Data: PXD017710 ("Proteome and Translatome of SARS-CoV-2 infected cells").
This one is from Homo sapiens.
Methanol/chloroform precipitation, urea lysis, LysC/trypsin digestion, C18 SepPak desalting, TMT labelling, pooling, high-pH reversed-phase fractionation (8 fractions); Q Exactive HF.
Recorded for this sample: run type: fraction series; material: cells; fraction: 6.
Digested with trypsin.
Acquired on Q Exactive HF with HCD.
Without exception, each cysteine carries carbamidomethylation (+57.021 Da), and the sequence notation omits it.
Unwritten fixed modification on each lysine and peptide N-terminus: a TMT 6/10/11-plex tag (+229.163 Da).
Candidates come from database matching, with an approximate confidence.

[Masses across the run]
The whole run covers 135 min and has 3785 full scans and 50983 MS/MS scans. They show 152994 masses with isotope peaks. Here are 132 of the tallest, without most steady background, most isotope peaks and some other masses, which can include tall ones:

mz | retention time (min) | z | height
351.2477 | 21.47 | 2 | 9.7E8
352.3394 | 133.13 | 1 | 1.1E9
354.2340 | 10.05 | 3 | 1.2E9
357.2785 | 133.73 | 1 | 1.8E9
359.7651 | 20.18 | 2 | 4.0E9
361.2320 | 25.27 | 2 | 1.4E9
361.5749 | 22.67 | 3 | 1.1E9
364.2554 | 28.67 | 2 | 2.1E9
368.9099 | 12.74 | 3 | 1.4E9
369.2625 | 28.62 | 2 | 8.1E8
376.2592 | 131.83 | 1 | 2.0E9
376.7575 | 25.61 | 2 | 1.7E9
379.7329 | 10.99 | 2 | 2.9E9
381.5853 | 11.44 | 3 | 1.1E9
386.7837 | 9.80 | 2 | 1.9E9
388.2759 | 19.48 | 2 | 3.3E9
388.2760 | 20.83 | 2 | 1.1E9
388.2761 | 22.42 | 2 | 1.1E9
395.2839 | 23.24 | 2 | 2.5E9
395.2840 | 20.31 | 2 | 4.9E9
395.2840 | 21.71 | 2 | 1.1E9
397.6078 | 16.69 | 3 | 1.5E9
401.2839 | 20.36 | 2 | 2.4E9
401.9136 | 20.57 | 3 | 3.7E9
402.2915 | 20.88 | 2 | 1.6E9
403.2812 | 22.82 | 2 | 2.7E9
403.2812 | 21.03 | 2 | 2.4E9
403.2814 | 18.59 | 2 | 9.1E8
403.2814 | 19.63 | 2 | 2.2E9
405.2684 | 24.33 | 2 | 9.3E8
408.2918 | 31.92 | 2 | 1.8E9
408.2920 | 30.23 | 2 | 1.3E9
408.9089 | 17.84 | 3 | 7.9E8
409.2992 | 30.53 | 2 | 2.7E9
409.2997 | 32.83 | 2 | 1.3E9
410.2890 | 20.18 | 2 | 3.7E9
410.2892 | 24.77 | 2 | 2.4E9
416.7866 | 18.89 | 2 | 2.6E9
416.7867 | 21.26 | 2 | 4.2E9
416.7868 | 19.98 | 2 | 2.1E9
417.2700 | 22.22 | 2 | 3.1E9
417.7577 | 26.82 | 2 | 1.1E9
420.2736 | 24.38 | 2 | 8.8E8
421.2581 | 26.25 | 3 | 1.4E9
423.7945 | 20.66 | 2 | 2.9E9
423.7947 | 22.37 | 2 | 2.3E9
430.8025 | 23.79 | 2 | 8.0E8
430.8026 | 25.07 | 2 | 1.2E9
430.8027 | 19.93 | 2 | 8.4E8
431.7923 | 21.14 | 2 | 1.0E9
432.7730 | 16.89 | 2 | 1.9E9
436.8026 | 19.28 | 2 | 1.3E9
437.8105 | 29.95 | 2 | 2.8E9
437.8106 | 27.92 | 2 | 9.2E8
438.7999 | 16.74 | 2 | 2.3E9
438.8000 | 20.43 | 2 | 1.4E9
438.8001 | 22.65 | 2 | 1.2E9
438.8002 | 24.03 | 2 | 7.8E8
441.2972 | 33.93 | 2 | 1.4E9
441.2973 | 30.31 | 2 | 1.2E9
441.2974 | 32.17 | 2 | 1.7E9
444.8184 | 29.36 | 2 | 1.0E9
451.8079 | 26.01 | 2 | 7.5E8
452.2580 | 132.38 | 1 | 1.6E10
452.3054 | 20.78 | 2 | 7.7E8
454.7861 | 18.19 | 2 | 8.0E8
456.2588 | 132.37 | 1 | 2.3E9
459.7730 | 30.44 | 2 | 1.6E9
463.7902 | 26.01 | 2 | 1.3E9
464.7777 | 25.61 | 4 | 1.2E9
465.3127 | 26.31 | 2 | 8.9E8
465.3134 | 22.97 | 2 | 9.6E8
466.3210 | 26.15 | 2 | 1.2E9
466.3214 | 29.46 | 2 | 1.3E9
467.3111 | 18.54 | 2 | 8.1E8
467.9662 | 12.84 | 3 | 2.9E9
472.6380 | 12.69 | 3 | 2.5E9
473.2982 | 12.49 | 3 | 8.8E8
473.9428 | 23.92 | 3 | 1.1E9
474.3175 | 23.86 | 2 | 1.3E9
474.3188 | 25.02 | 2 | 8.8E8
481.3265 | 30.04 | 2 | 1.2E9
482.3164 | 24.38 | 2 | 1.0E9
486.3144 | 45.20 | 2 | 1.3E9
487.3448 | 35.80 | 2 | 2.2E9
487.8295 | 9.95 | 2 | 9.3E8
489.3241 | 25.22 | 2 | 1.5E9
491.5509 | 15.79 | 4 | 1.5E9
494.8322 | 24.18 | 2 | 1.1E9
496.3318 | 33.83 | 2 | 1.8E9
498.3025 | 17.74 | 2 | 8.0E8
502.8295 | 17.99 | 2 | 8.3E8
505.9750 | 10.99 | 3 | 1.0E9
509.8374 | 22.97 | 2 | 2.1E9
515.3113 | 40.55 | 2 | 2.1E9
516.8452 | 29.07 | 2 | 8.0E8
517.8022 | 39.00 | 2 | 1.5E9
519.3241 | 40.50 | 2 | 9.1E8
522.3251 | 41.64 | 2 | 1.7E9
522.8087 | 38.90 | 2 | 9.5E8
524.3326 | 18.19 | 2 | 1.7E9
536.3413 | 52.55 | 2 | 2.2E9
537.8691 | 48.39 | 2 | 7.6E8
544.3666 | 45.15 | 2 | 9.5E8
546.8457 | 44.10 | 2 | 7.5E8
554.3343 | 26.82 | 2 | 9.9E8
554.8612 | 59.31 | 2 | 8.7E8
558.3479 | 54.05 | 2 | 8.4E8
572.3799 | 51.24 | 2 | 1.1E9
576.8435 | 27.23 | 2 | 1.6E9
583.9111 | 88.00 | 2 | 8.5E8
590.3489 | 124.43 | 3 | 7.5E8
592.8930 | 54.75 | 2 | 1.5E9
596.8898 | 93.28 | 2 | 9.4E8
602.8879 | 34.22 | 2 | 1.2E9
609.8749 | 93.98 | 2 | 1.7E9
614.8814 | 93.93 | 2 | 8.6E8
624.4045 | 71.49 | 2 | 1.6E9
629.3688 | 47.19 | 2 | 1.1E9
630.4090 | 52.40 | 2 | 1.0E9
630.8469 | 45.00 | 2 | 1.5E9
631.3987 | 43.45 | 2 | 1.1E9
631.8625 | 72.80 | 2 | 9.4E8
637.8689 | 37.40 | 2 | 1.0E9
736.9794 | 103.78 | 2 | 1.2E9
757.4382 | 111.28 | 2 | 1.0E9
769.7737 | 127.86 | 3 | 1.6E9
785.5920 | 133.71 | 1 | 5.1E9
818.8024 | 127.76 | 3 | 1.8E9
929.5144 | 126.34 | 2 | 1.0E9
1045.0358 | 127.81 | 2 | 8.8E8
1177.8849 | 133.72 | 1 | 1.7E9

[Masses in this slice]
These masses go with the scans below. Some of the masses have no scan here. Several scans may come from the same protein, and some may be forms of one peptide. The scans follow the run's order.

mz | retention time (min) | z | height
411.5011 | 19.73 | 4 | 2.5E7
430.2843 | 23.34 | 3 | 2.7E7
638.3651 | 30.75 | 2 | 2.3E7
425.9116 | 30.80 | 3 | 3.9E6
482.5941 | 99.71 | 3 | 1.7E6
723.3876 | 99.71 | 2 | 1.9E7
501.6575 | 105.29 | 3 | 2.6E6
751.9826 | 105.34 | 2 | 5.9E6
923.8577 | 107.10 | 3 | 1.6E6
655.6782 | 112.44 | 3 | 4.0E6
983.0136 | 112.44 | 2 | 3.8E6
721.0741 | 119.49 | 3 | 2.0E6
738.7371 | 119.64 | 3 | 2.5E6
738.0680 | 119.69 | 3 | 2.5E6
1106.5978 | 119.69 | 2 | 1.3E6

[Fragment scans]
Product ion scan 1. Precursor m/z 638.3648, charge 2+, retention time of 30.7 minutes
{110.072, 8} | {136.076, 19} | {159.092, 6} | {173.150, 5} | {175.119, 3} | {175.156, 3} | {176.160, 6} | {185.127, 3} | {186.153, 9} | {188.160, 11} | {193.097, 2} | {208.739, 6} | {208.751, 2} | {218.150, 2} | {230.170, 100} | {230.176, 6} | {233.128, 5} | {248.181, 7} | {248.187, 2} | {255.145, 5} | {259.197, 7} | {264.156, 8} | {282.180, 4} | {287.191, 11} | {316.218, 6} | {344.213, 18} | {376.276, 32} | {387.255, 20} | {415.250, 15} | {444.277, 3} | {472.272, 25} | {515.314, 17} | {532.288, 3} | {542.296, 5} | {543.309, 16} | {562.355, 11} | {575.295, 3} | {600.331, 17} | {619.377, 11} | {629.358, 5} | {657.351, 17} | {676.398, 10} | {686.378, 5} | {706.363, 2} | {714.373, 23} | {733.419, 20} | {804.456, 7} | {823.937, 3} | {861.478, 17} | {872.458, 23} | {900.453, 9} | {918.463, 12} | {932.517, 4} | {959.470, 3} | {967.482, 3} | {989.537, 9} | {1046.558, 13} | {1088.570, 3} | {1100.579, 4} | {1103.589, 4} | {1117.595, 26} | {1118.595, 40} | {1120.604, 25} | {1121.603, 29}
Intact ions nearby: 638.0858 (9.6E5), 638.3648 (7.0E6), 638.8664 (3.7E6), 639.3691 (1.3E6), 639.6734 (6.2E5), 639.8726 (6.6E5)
Assignments: y1 (376.276), y2 (562.355), y3 (619.377), y4 (676.398), y5 (733.419), y6 (804.456), y7 (861.478), y8 (932.517), y9 (989.537), b1 (287.191), b2 (344.213), b3 (415.250), b4 (472.272), b5 (543.309), b6 (600.331), b7 (657.351), b8 (714.373), b9 (900.453), a1 (259.197), a2 (316.218), a3 (387.255), a4 (444.277), a5 (515.314), a8 (686.378), a9 (872.458), p-H2O^2 (629.358), immonium W (159.092), intact tag (230.170)
Best match: GGAGAGGGWK
Certainty: 99%
Source protein: Golgi apparatus protein 1 (GLG1, Q92896)

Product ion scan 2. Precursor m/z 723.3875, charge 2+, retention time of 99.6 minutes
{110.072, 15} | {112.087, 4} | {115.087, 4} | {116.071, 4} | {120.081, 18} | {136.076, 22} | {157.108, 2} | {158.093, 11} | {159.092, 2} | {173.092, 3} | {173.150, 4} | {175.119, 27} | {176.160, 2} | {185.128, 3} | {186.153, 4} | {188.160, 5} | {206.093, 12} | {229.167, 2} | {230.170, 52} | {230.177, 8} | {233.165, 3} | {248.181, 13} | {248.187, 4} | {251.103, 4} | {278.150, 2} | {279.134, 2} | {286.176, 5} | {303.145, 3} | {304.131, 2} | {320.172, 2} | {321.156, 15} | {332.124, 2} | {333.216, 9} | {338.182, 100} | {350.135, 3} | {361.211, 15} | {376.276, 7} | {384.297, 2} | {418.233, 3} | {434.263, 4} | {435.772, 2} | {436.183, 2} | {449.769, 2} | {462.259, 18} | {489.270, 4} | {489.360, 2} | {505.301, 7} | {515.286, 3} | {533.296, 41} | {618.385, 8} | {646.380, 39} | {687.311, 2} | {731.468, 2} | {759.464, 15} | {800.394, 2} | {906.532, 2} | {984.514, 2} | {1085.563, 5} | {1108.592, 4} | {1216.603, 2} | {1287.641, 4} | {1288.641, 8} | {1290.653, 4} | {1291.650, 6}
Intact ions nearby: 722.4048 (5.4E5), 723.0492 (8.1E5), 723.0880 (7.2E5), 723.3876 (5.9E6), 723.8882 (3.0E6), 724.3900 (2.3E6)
Assignments: y1 (175.119), y2 (338.182), y5 (687.311), y6 (800.394), y8 (984.514), y9 (1085.563), b1 (361.211), b2 (462.259), b3 (533.296), b4 (646.380), b5 (759.464), b6 (906.532), b8 (1108.592), y1-H2O (157.108), y1-NH3 (158.093), y2-H2O (320.172), y2-NH3 (321.156), y3-NH3 (436.183), b3-H2O (515.286), a1 (333.216), a2 (434.263), a3 (505.301), a4 (618.385), a5 (731.468), int(TA) (173.092), int(AI) (185.128), int(TAI) (286.176), int(FSD-H2O) (332.124), int(FSD) (350.135), immonium R-NH3 (112.087), immonium F (120.081), immonium Y (136.076), intact tag (230.170)
Best match: MTAIIFSDYR
Certainty: 99%
Source protein: Golgi apparatus protein 1 (GLG1, Q92896)

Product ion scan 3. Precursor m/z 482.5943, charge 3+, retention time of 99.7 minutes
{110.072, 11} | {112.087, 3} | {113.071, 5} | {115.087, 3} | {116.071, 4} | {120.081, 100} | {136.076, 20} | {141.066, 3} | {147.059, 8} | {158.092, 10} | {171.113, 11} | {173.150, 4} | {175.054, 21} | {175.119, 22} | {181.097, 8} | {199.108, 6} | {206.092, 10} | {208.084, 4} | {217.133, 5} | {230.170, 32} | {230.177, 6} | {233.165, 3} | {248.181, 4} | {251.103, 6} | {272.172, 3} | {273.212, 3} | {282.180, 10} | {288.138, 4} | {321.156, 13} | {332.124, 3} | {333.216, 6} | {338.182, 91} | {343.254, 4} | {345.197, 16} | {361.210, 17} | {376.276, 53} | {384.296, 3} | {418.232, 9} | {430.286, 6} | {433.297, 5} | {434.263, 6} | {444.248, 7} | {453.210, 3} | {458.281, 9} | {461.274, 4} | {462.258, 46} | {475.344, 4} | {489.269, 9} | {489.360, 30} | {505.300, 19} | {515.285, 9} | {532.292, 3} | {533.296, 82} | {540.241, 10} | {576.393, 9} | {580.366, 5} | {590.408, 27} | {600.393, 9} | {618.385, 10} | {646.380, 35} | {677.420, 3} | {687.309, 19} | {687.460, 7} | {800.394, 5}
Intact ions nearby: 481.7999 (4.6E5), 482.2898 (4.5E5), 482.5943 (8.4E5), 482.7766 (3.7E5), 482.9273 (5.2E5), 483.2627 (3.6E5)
Same neutral mass as scan 2, at another charge and at about the same time. Shared peaks include that scan's b1, b2, b3, b4, y1, y2, y5 and y6.
Assignments: y1 (175.119), y2 (338.182), y3 (453.210), y4 (540.241), y5 (687.309), y6 (800.394), b1 (361.210), b2 (462.258), b3 (533.296), b4 (646.380), y1-NH3 (158.092), y2-NH3 (321.156), b2-H2O (444.248), b3-H2O (515.285), a1 (333.216), a2 (434.263), a3 (505.300), a4 (618.385), int(IIFS) (461.274), immonium R-NH3 (112.087), immonium F (120.081), immonium Y (136.076), intact tag (230.170)
Best match: MTAIIFSDYR
Certainty: 99%
Source protein: Golgi apparatus protein 1 (GLG1, Q92896)

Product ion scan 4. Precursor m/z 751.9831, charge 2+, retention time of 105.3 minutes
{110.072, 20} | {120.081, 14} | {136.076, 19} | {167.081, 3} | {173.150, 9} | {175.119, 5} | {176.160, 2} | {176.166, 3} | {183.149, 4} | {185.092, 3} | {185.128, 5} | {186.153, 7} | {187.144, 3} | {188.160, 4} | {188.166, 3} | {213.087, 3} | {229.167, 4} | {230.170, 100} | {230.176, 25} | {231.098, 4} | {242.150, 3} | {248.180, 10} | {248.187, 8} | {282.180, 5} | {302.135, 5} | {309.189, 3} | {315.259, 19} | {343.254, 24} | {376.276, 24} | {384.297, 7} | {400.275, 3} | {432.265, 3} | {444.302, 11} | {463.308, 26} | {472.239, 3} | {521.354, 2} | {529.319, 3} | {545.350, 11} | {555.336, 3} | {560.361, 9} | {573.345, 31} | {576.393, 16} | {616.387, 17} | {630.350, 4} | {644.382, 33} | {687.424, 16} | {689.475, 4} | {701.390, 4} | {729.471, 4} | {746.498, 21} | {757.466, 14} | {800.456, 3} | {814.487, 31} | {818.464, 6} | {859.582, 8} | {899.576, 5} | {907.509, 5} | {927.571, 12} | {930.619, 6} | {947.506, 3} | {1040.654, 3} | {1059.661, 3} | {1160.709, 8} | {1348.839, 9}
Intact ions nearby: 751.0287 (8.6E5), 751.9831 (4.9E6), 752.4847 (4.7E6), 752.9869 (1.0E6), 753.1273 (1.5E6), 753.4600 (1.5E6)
Assignments: y1 (376.276), y2 (463.308), y3 (576.393), y4 (689.475), y5 (746.498), y6 (859.582), y7 (930.619), y8 (1059.661), y9 (1160.709), b1 (343.254), b2 (444.302), b3 (573.345), b4 (644.382), b5 (757.466), b6 (814.487), b7 (927.571), b8 (1040.654), y5-NH3 (729.471), b3-H2O (555.336), a1 (315.259), a3 (545.350), a4 (616.387), a7 (899.576), int(AI) (185.128), int(TE-H2O) (213.087), int(TE) (231.098), int(AIG) (242.150), int(TEA) (302.135), intact tag (230.170)
Best match: ITEAIGIISK
Certainty: 99%
Source protein: Condensin complex subunit 1 (NCAPD2, Q15021)

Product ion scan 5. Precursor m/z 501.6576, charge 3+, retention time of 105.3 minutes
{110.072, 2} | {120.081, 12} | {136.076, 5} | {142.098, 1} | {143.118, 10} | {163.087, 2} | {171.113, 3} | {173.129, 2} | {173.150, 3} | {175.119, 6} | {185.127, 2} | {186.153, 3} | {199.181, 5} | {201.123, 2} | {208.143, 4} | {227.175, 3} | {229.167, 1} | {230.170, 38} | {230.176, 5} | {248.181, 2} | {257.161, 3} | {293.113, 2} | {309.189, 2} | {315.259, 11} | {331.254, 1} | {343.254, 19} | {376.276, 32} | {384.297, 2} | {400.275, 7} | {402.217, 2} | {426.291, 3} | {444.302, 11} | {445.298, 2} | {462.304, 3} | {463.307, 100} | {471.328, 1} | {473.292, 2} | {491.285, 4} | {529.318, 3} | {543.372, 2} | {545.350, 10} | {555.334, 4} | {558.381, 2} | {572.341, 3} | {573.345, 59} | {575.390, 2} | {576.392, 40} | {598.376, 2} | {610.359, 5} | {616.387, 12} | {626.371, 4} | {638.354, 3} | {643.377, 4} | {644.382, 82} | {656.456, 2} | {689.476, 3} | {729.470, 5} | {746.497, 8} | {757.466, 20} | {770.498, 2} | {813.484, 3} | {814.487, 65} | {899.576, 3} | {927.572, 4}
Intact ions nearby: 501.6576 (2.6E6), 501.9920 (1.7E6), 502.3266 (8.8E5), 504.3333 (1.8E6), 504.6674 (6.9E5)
The same neutral mass as scan 4, at another charge and at about the same time. Shared peaks include scan 4's b5, b6, b7, y1, y2, y3, y4 and y5.
Assignments: y1 (376.276), y2 (463.307), y3 (576.392), y4 (689.476), y5 (746.497), b1 (343.254), b2 (444.302), b3 (573.345), b4 (644.382), b5 (757.466), b6 (814.487), b7 (927.572), y2-H2O (445.298), y3-H2O (558.381), y5-NH3 (729.470), y9-NH3^2 (572.341), b2-H2O (426.291), b3-H2O (555.334), b4-H2O (626.371), a1 (315.259), a3 (545.350), a4 (616.387), a7 (899.576), int(IG-CO) (143.118), int(IG) (171.113), int(IS-CO) (173.129), int(AI) (185.127), int(II-CO) (199.181), int(IS) (201.123), int(II) (227.175), intact tag (230.170)
Best match: ITEAIGIISK
Certainty: 99%
Source protein: Condensin complex subunit 1 (NCAPD2, Q15021)

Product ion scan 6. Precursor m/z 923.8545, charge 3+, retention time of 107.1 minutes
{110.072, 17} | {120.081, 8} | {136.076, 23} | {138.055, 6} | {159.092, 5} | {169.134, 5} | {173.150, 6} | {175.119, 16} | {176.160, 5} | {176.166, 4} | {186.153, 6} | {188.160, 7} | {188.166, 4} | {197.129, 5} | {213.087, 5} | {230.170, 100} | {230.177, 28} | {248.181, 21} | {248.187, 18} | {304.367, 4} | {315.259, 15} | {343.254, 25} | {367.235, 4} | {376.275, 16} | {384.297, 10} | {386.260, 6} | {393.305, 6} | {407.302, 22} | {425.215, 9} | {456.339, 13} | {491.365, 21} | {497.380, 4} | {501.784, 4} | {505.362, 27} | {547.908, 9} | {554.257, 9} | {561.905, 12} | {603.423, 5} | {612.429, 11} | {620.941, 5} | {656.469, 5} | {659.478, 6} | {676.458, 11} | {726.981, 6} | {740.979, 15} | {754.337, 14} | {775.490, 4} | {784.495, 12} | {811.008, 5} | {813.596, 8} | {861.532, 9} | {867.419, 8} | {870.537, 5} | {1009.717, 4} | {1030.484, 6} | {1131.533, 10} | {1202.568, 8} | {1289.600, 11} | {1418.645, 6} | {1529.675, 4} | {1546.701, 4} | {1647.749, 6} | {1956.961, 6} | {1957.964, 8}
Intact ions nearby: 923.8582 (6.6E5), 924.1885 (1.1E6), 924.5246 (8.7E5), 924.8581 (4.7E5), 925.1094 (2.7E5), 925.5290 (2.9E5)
Assignments: y1 (175.119), y3 (425.215), y4 (554.257), y6 (754.337), y7 (867.419), y8 (1030.484), y9 (1131.533), y10 (1202.568), y11 (1289.600), y12 (1418.645), y13 (1546.701), y14 (1647.749), y17 (1956.961), b1 (343.254), b2 (456.339), b3 (813.596), b3^2 (407.302), b5 (1009.717), b5^2 (505.362), b6^2 (561.905), b7^2 (612.429), b8^2 (676.458), b9^2 (740.979), b10^2 (784.495), b12^2 (870.537), y13-NH3 (1529.675), b7-H2O^2 (603.423), b10-H2O^2 (775.490), b11-H2O^2 (811.008), b12-H2O^2 (861.532), a1 (315.259), int(PV-CO) (169.134), int(PV) (197.129), immonium Y (136.076), intact tag (230.170), y17 M+1 (1957.964)
Best match: IIKPVLTQESATYIAEEYSR
Certainty: 99%
Source protein: DNA replication licensing factor MCM3 (MCM3, P25205)

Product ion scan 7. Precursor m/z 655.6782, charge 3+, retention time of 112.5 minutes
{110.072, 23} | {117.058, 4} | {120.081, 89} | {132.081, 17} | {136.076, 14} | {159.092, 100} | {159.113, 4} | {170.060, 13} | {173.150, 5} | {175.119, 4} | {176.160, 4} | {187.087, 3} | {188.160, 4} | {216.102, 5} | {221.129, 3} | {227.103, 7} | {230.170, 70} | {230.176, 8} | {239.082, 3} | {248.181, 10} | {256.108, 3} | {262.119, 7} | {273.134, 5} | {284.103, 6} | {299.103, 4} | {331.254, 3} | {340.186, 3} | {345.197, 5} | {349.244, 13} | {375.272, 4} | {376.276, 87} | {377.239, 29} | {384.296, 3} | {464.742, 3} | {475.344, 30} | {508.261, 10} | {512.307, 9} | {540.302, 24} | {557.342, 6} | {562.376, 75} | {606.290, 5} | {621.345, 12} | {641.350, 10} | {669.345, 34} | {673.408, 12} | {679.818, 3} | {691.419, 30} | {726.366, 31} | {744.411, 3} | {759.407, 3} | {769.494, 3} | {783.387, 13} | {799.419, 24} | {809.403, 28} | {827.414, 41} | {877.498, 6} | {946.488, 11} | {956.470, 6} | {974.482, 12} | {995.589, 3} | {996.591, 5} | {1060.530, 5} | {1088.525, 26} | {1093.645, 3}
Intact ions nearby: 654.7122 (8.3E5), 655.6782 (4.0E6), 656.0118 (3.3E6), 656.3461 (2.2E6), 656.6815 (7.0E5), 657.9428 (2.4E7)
Assignments: y1 (376.276), y2 (475.344), y3 (562.376), y4 (691.419), y5 (877.498), b1 (377.239), b2 (540.302), b3 (669.345), b4 (726.366), b5 (827.414), b6 (974.482), b7 (1088.525), y4-H2O (673.408), b5-H2O (809.403), b6-H2O (956.470), a1 (349.244), a2 (512.307), a3 (641.350), a5 (799.419), a6 (946.488), a7 (1060.530), int(FN) (262.119), immonium F (120.081), immonium Y (136.076), immonium W (159.092), intact tag (230.170)
Best match: FYEGTFNWESVK
Certainty: 99%
Source protein: Rho GTPase-activating protein 18 (ARHGAP18, Q8N392)

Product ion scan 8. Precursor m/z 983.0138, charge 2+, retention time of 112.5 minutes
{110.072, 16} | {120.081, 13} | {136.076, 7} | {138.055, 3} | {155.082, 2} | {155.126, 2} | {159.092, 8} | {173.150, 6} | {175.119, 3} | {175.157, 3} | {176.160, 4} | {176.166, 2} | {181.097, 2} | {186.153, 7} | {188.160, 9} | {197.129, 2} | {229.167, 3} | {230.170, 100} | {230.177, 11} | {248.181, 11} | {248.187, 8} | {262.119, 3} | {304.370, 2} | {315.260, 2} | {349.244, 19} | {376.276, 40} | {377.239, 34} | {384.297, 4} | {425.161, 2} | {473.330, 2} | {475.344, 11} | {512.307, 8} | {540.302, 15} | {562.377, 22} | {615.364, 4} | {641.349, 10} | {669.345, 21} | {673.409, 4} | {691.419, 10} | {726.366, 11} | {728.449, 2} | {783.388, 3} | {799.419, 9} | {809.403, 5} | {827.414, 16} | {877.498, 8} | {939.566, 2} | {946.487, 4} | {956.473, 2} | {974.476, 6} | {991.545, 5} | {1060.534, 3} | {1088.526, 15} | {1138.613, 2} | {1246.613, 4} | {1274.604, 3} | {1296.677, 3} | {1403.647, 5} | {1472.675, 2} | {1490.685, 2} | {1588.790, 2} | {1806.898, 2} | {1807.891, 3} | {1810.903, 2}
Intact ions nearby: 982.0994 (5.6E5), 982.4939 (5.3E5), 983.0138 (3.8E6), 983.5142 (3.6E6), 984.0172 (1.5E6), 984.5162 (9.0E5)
The same neutral mass as scan 7, in a different charge state and at about the same time. Shared peaks include scan 7's b5, b6, b7, y1, y2, y3, y4 and y5.
Assignments: y1 (376.276), y2 (475.344), y3 (562.377), y4 (691.419), y5 (877.498), y6 (991.545), y7 (1138.613), y9 (1296.677), y11 (1588.790), b1 (377.239), b2 (540.302), b3 (669.345), b4 (726.366), b5 (827.414), b6 (974.476), b7 (1088.526), b8 (1274.604), b9 (1403.647), b10 (1490.685), y4-H2O (673.409), b5-H2O (809.403), b6-H2O (956.473), b10-H2O (1472.675), a1 (349.244), a2 (512.307), a3 (641.349), a5 (799.419), a6 (946.487), a7 (1060.534), a8 (1246.613), int(FN) (262.119), immonium F (120.081), immonium Y (136.076), immonium W (159.092), intact tag (230.170)
Best match: FYEGTFNWESVK
Certainty: 99%
Source protein: Rho GTPase-activating protein 18 (ARHGAP18, Q8N392)

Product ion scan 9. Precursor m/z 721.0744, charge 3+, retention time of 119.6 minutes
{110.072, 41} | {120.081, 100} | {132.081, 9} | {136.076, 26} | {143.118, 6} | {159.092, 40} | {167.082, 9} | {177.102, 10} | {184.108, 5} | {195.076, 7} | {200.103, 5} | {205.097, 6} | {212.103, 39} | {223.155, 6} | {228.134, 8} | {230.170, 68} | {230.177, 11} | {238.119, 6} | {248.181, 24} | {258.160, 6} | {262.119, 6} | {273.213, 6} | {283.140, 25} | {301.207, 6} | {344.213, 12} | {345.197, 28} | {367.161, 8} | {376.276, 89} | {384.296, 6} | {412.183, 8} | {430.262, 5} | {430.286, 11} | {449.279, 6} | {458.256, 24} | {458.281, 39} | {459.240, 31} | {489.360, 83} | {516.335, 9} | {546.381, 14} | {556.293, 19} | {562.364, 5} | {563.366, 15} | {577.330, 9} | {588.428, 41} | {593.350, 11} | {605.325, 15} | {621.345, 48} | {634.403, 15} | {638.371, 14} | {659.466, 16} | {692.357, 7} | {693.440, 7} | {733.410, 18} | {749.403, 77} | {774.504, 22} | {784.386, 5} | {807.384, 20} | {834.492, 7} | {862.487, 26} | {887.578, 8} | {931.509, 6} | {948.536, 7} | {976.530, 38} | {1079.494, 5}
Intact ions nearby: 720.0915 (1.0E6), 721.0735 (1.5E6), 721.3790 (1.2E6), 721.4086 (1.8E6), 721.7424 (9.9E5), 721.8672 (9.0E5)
Assignments: y1 (376.276), y2 (489.360), y3 (588.428), y4 (774.504), y8^2 (593.350), b1 (345.197), b2 (458.281), b3 (621.345), b4 (749.403), b5 (862.487), b6 (976.530), a2 (430.286), a5 (834.492), a6 (948.536), int(NP-CO) (184.108), int(NP) (212.103), int(LN) (228.134), int(PNA) (283.140), int(PNAE) (412.183), immonium Y (136.076), immonium W (159.092), intact tag (230.170)
Best match: DLYQLNPNAEWVIK
Certainty: 99%
Source protein: Rho GTPase-activating protein 18 (ARHGAP18, Q8N392)

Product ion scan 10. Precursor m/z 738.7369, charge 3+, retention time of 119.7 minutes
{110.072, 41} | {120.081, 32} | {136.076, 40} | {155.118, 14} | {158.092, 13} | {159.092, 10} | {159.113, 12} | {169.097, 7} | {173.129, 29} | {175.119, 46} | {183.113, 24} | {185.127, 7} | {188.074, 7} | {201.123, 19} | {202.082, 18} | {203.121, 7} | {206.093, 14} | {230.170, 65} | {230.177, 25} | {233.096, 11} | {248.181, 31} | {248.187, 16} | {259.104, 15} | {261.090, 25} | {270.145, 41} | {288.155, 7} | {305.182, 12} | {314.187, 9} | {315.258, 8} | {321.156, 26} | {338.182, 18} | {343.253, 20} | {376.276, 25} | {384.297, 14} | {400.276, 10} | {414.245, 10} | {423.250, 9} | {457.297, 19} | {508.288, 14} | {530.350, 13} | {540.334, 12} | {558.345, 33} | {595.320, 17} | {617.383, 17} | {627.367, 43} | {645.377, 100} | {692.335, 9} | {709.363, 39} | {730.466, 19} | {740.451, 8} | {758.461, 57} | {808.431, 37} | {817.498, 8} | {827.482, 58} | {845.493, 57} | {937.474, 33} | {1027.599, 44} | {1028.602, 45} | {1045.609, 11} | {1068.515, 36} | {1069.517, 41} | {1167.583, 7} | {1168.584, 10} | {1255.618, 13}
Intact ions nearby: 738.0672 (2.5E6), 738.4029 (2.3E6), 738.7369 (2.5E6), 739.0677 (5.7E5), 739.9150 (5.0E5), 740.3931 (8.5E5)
Assignments: y1 (175.119), y2 (338.182), y4 (508.288), y5 (595.320), y6 (709.363), y7 (808.431), y8 (937.474), y9 (1068.515), y10 (1167.583), b1 (343.253), b2 (400.276), b3 (457.297), b4 (558.345), b5 (645.377), b6 (758.461), b7 (845.493), b9 (1045.609), y1-NH3 (158.092), y2-NH3 (321.156), y6-NH3 (692.335), b4-H2O (540.334), b5-H2O (627.367), b6-H2O (740.451), b7-H2O (827.482), b9-H2O (1027.599), a1 (315.258), a4 (530.350), a5 (617.383), a6 (730.466), a7 (817.498), int(SL-CO) (173.129), int(SL-H2O) (183.113), int(SL) (201.123), int(NS) (202.082), int(ME-CO) (233.096), int(NSG) (259.104), int(ME) (261.090), int(SLS-H2O) (270.145), int(SLS) (288.155), immonium Y (136.076), intact tag (230.170), b9-H2O M+1 (1028.602), y9 M+1 (1069.517), y10 M+1 (1168.584)
Best match: LGGTSLSLSVMEVNSGIYR with an M+2 precursor
Certainty: 99%
Source protein: Heat shock 70 kDa protein 14 (HSPA14, Q0VDF9)

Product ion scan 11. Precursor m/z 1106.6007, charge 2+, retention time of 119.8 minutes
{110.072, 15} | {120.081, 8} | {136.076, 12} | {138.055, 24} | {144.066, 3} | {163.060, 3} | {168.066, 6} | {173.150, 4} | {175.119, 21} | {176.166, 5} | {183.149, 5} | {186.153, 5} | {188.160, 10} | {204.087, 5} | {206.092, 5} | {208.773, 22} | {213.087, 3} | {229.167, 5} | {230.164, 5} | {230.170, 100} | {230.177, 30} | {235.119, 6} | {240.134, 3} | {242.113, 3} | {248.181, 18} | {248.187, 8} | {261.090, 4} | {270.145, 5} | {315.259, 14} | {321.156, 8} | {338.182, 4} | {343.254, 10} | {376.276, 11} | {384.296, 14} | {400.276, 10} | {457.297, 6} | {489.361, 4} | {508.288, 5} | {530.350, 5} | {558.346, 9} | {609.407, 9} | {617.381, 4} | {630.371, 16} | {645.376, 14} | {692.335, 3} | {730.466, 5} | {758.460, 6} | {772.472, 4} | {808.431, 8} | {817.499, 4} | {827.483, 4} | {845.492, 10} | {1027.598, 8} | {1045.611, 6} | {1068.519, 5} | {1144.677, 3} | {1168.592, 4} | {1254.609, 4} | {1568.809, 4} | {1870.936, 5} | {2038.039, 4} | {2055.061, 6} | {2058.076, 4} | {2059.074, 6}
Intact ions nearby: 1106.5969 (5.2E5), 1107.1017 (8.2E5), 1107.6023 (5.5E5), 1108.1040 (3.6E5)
Assignments: y1 (175.119), y2 (338.182), y4 (508.288), y7 (808.431), y9 (1068.519), y11 (1254.609), b1 (343.254), b2 (400.276), b3 (457.297), b4 (558.346), b5 (645.376), b6 (758.460), b7 (845.492), b9 (1045.611), b10 (1144.677), y2-NH3 (321.156), y6-NH3 (692.335), b7-H2O (827.483), b9-H2O (1027.598), a1 (315.259), a4 (530.350), a5 (617.381), a6 (730.466), a7 (817.499), immonium Y (136.076), intact tag (230.170)
Best match: LGGTSLSLSVMEVNSGIYR
Certainty: 99%
Source protein: Heat shock 70 kDa protein 14 (HSPA14, Q0VDF9)

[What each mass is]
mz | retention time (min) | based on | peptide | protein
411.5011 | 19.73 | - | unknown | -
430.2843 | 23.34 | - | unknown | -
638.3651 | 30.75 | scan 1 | GGAGAGGGWK | GLG1
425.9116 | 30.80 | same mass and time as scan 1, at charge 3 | GGAGAGGGWK | GLG1
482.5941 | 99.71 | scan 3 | MTAIIFSDYR | GLG1
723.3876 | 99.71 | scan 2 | MTAIIFSDYR | GLG1
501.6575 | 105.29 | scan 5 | ITEAIGIISK | NCAPD2
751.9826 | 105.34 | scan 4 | ITEAIGIISK | NCAPD2
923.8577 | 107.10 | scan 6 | IIKPVLTQESATYIAEEYSR | MCM3
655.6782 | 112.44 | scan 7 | FYEGTFNWESVK | ARHGAP18
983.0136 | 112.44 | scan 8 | FYEGTFNWESVK | ARHGAP18
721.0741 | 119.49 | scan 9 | DLYQLNPNAEWVIK | ARHGAP18
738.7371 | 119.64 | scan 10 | LGGTSLSLSVMEVNSGIYR with an M+2 precursor | HSPA14
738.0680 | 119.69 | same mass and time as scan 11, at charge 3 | LGGTSLSLSVMEVNSGIYR | HSPA14
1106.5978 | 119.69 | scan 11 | LGGTSLSLSVMEVNSGIYR | HSPA14

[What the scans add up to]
- Scans 1, 2 and 3: 2 peptides of Golgi apparatus protein 1 (GLG1, Q92896). These scans cover residues 102-111 and 223-232 of its 1179 residues.
- Scans 7, 8 and 9: 2 peptides of Rho GTPase-activating protein 18 (ARHGAP18, Q8N392). These scans cover residues 384-395 and 646-659 of its 663 residues.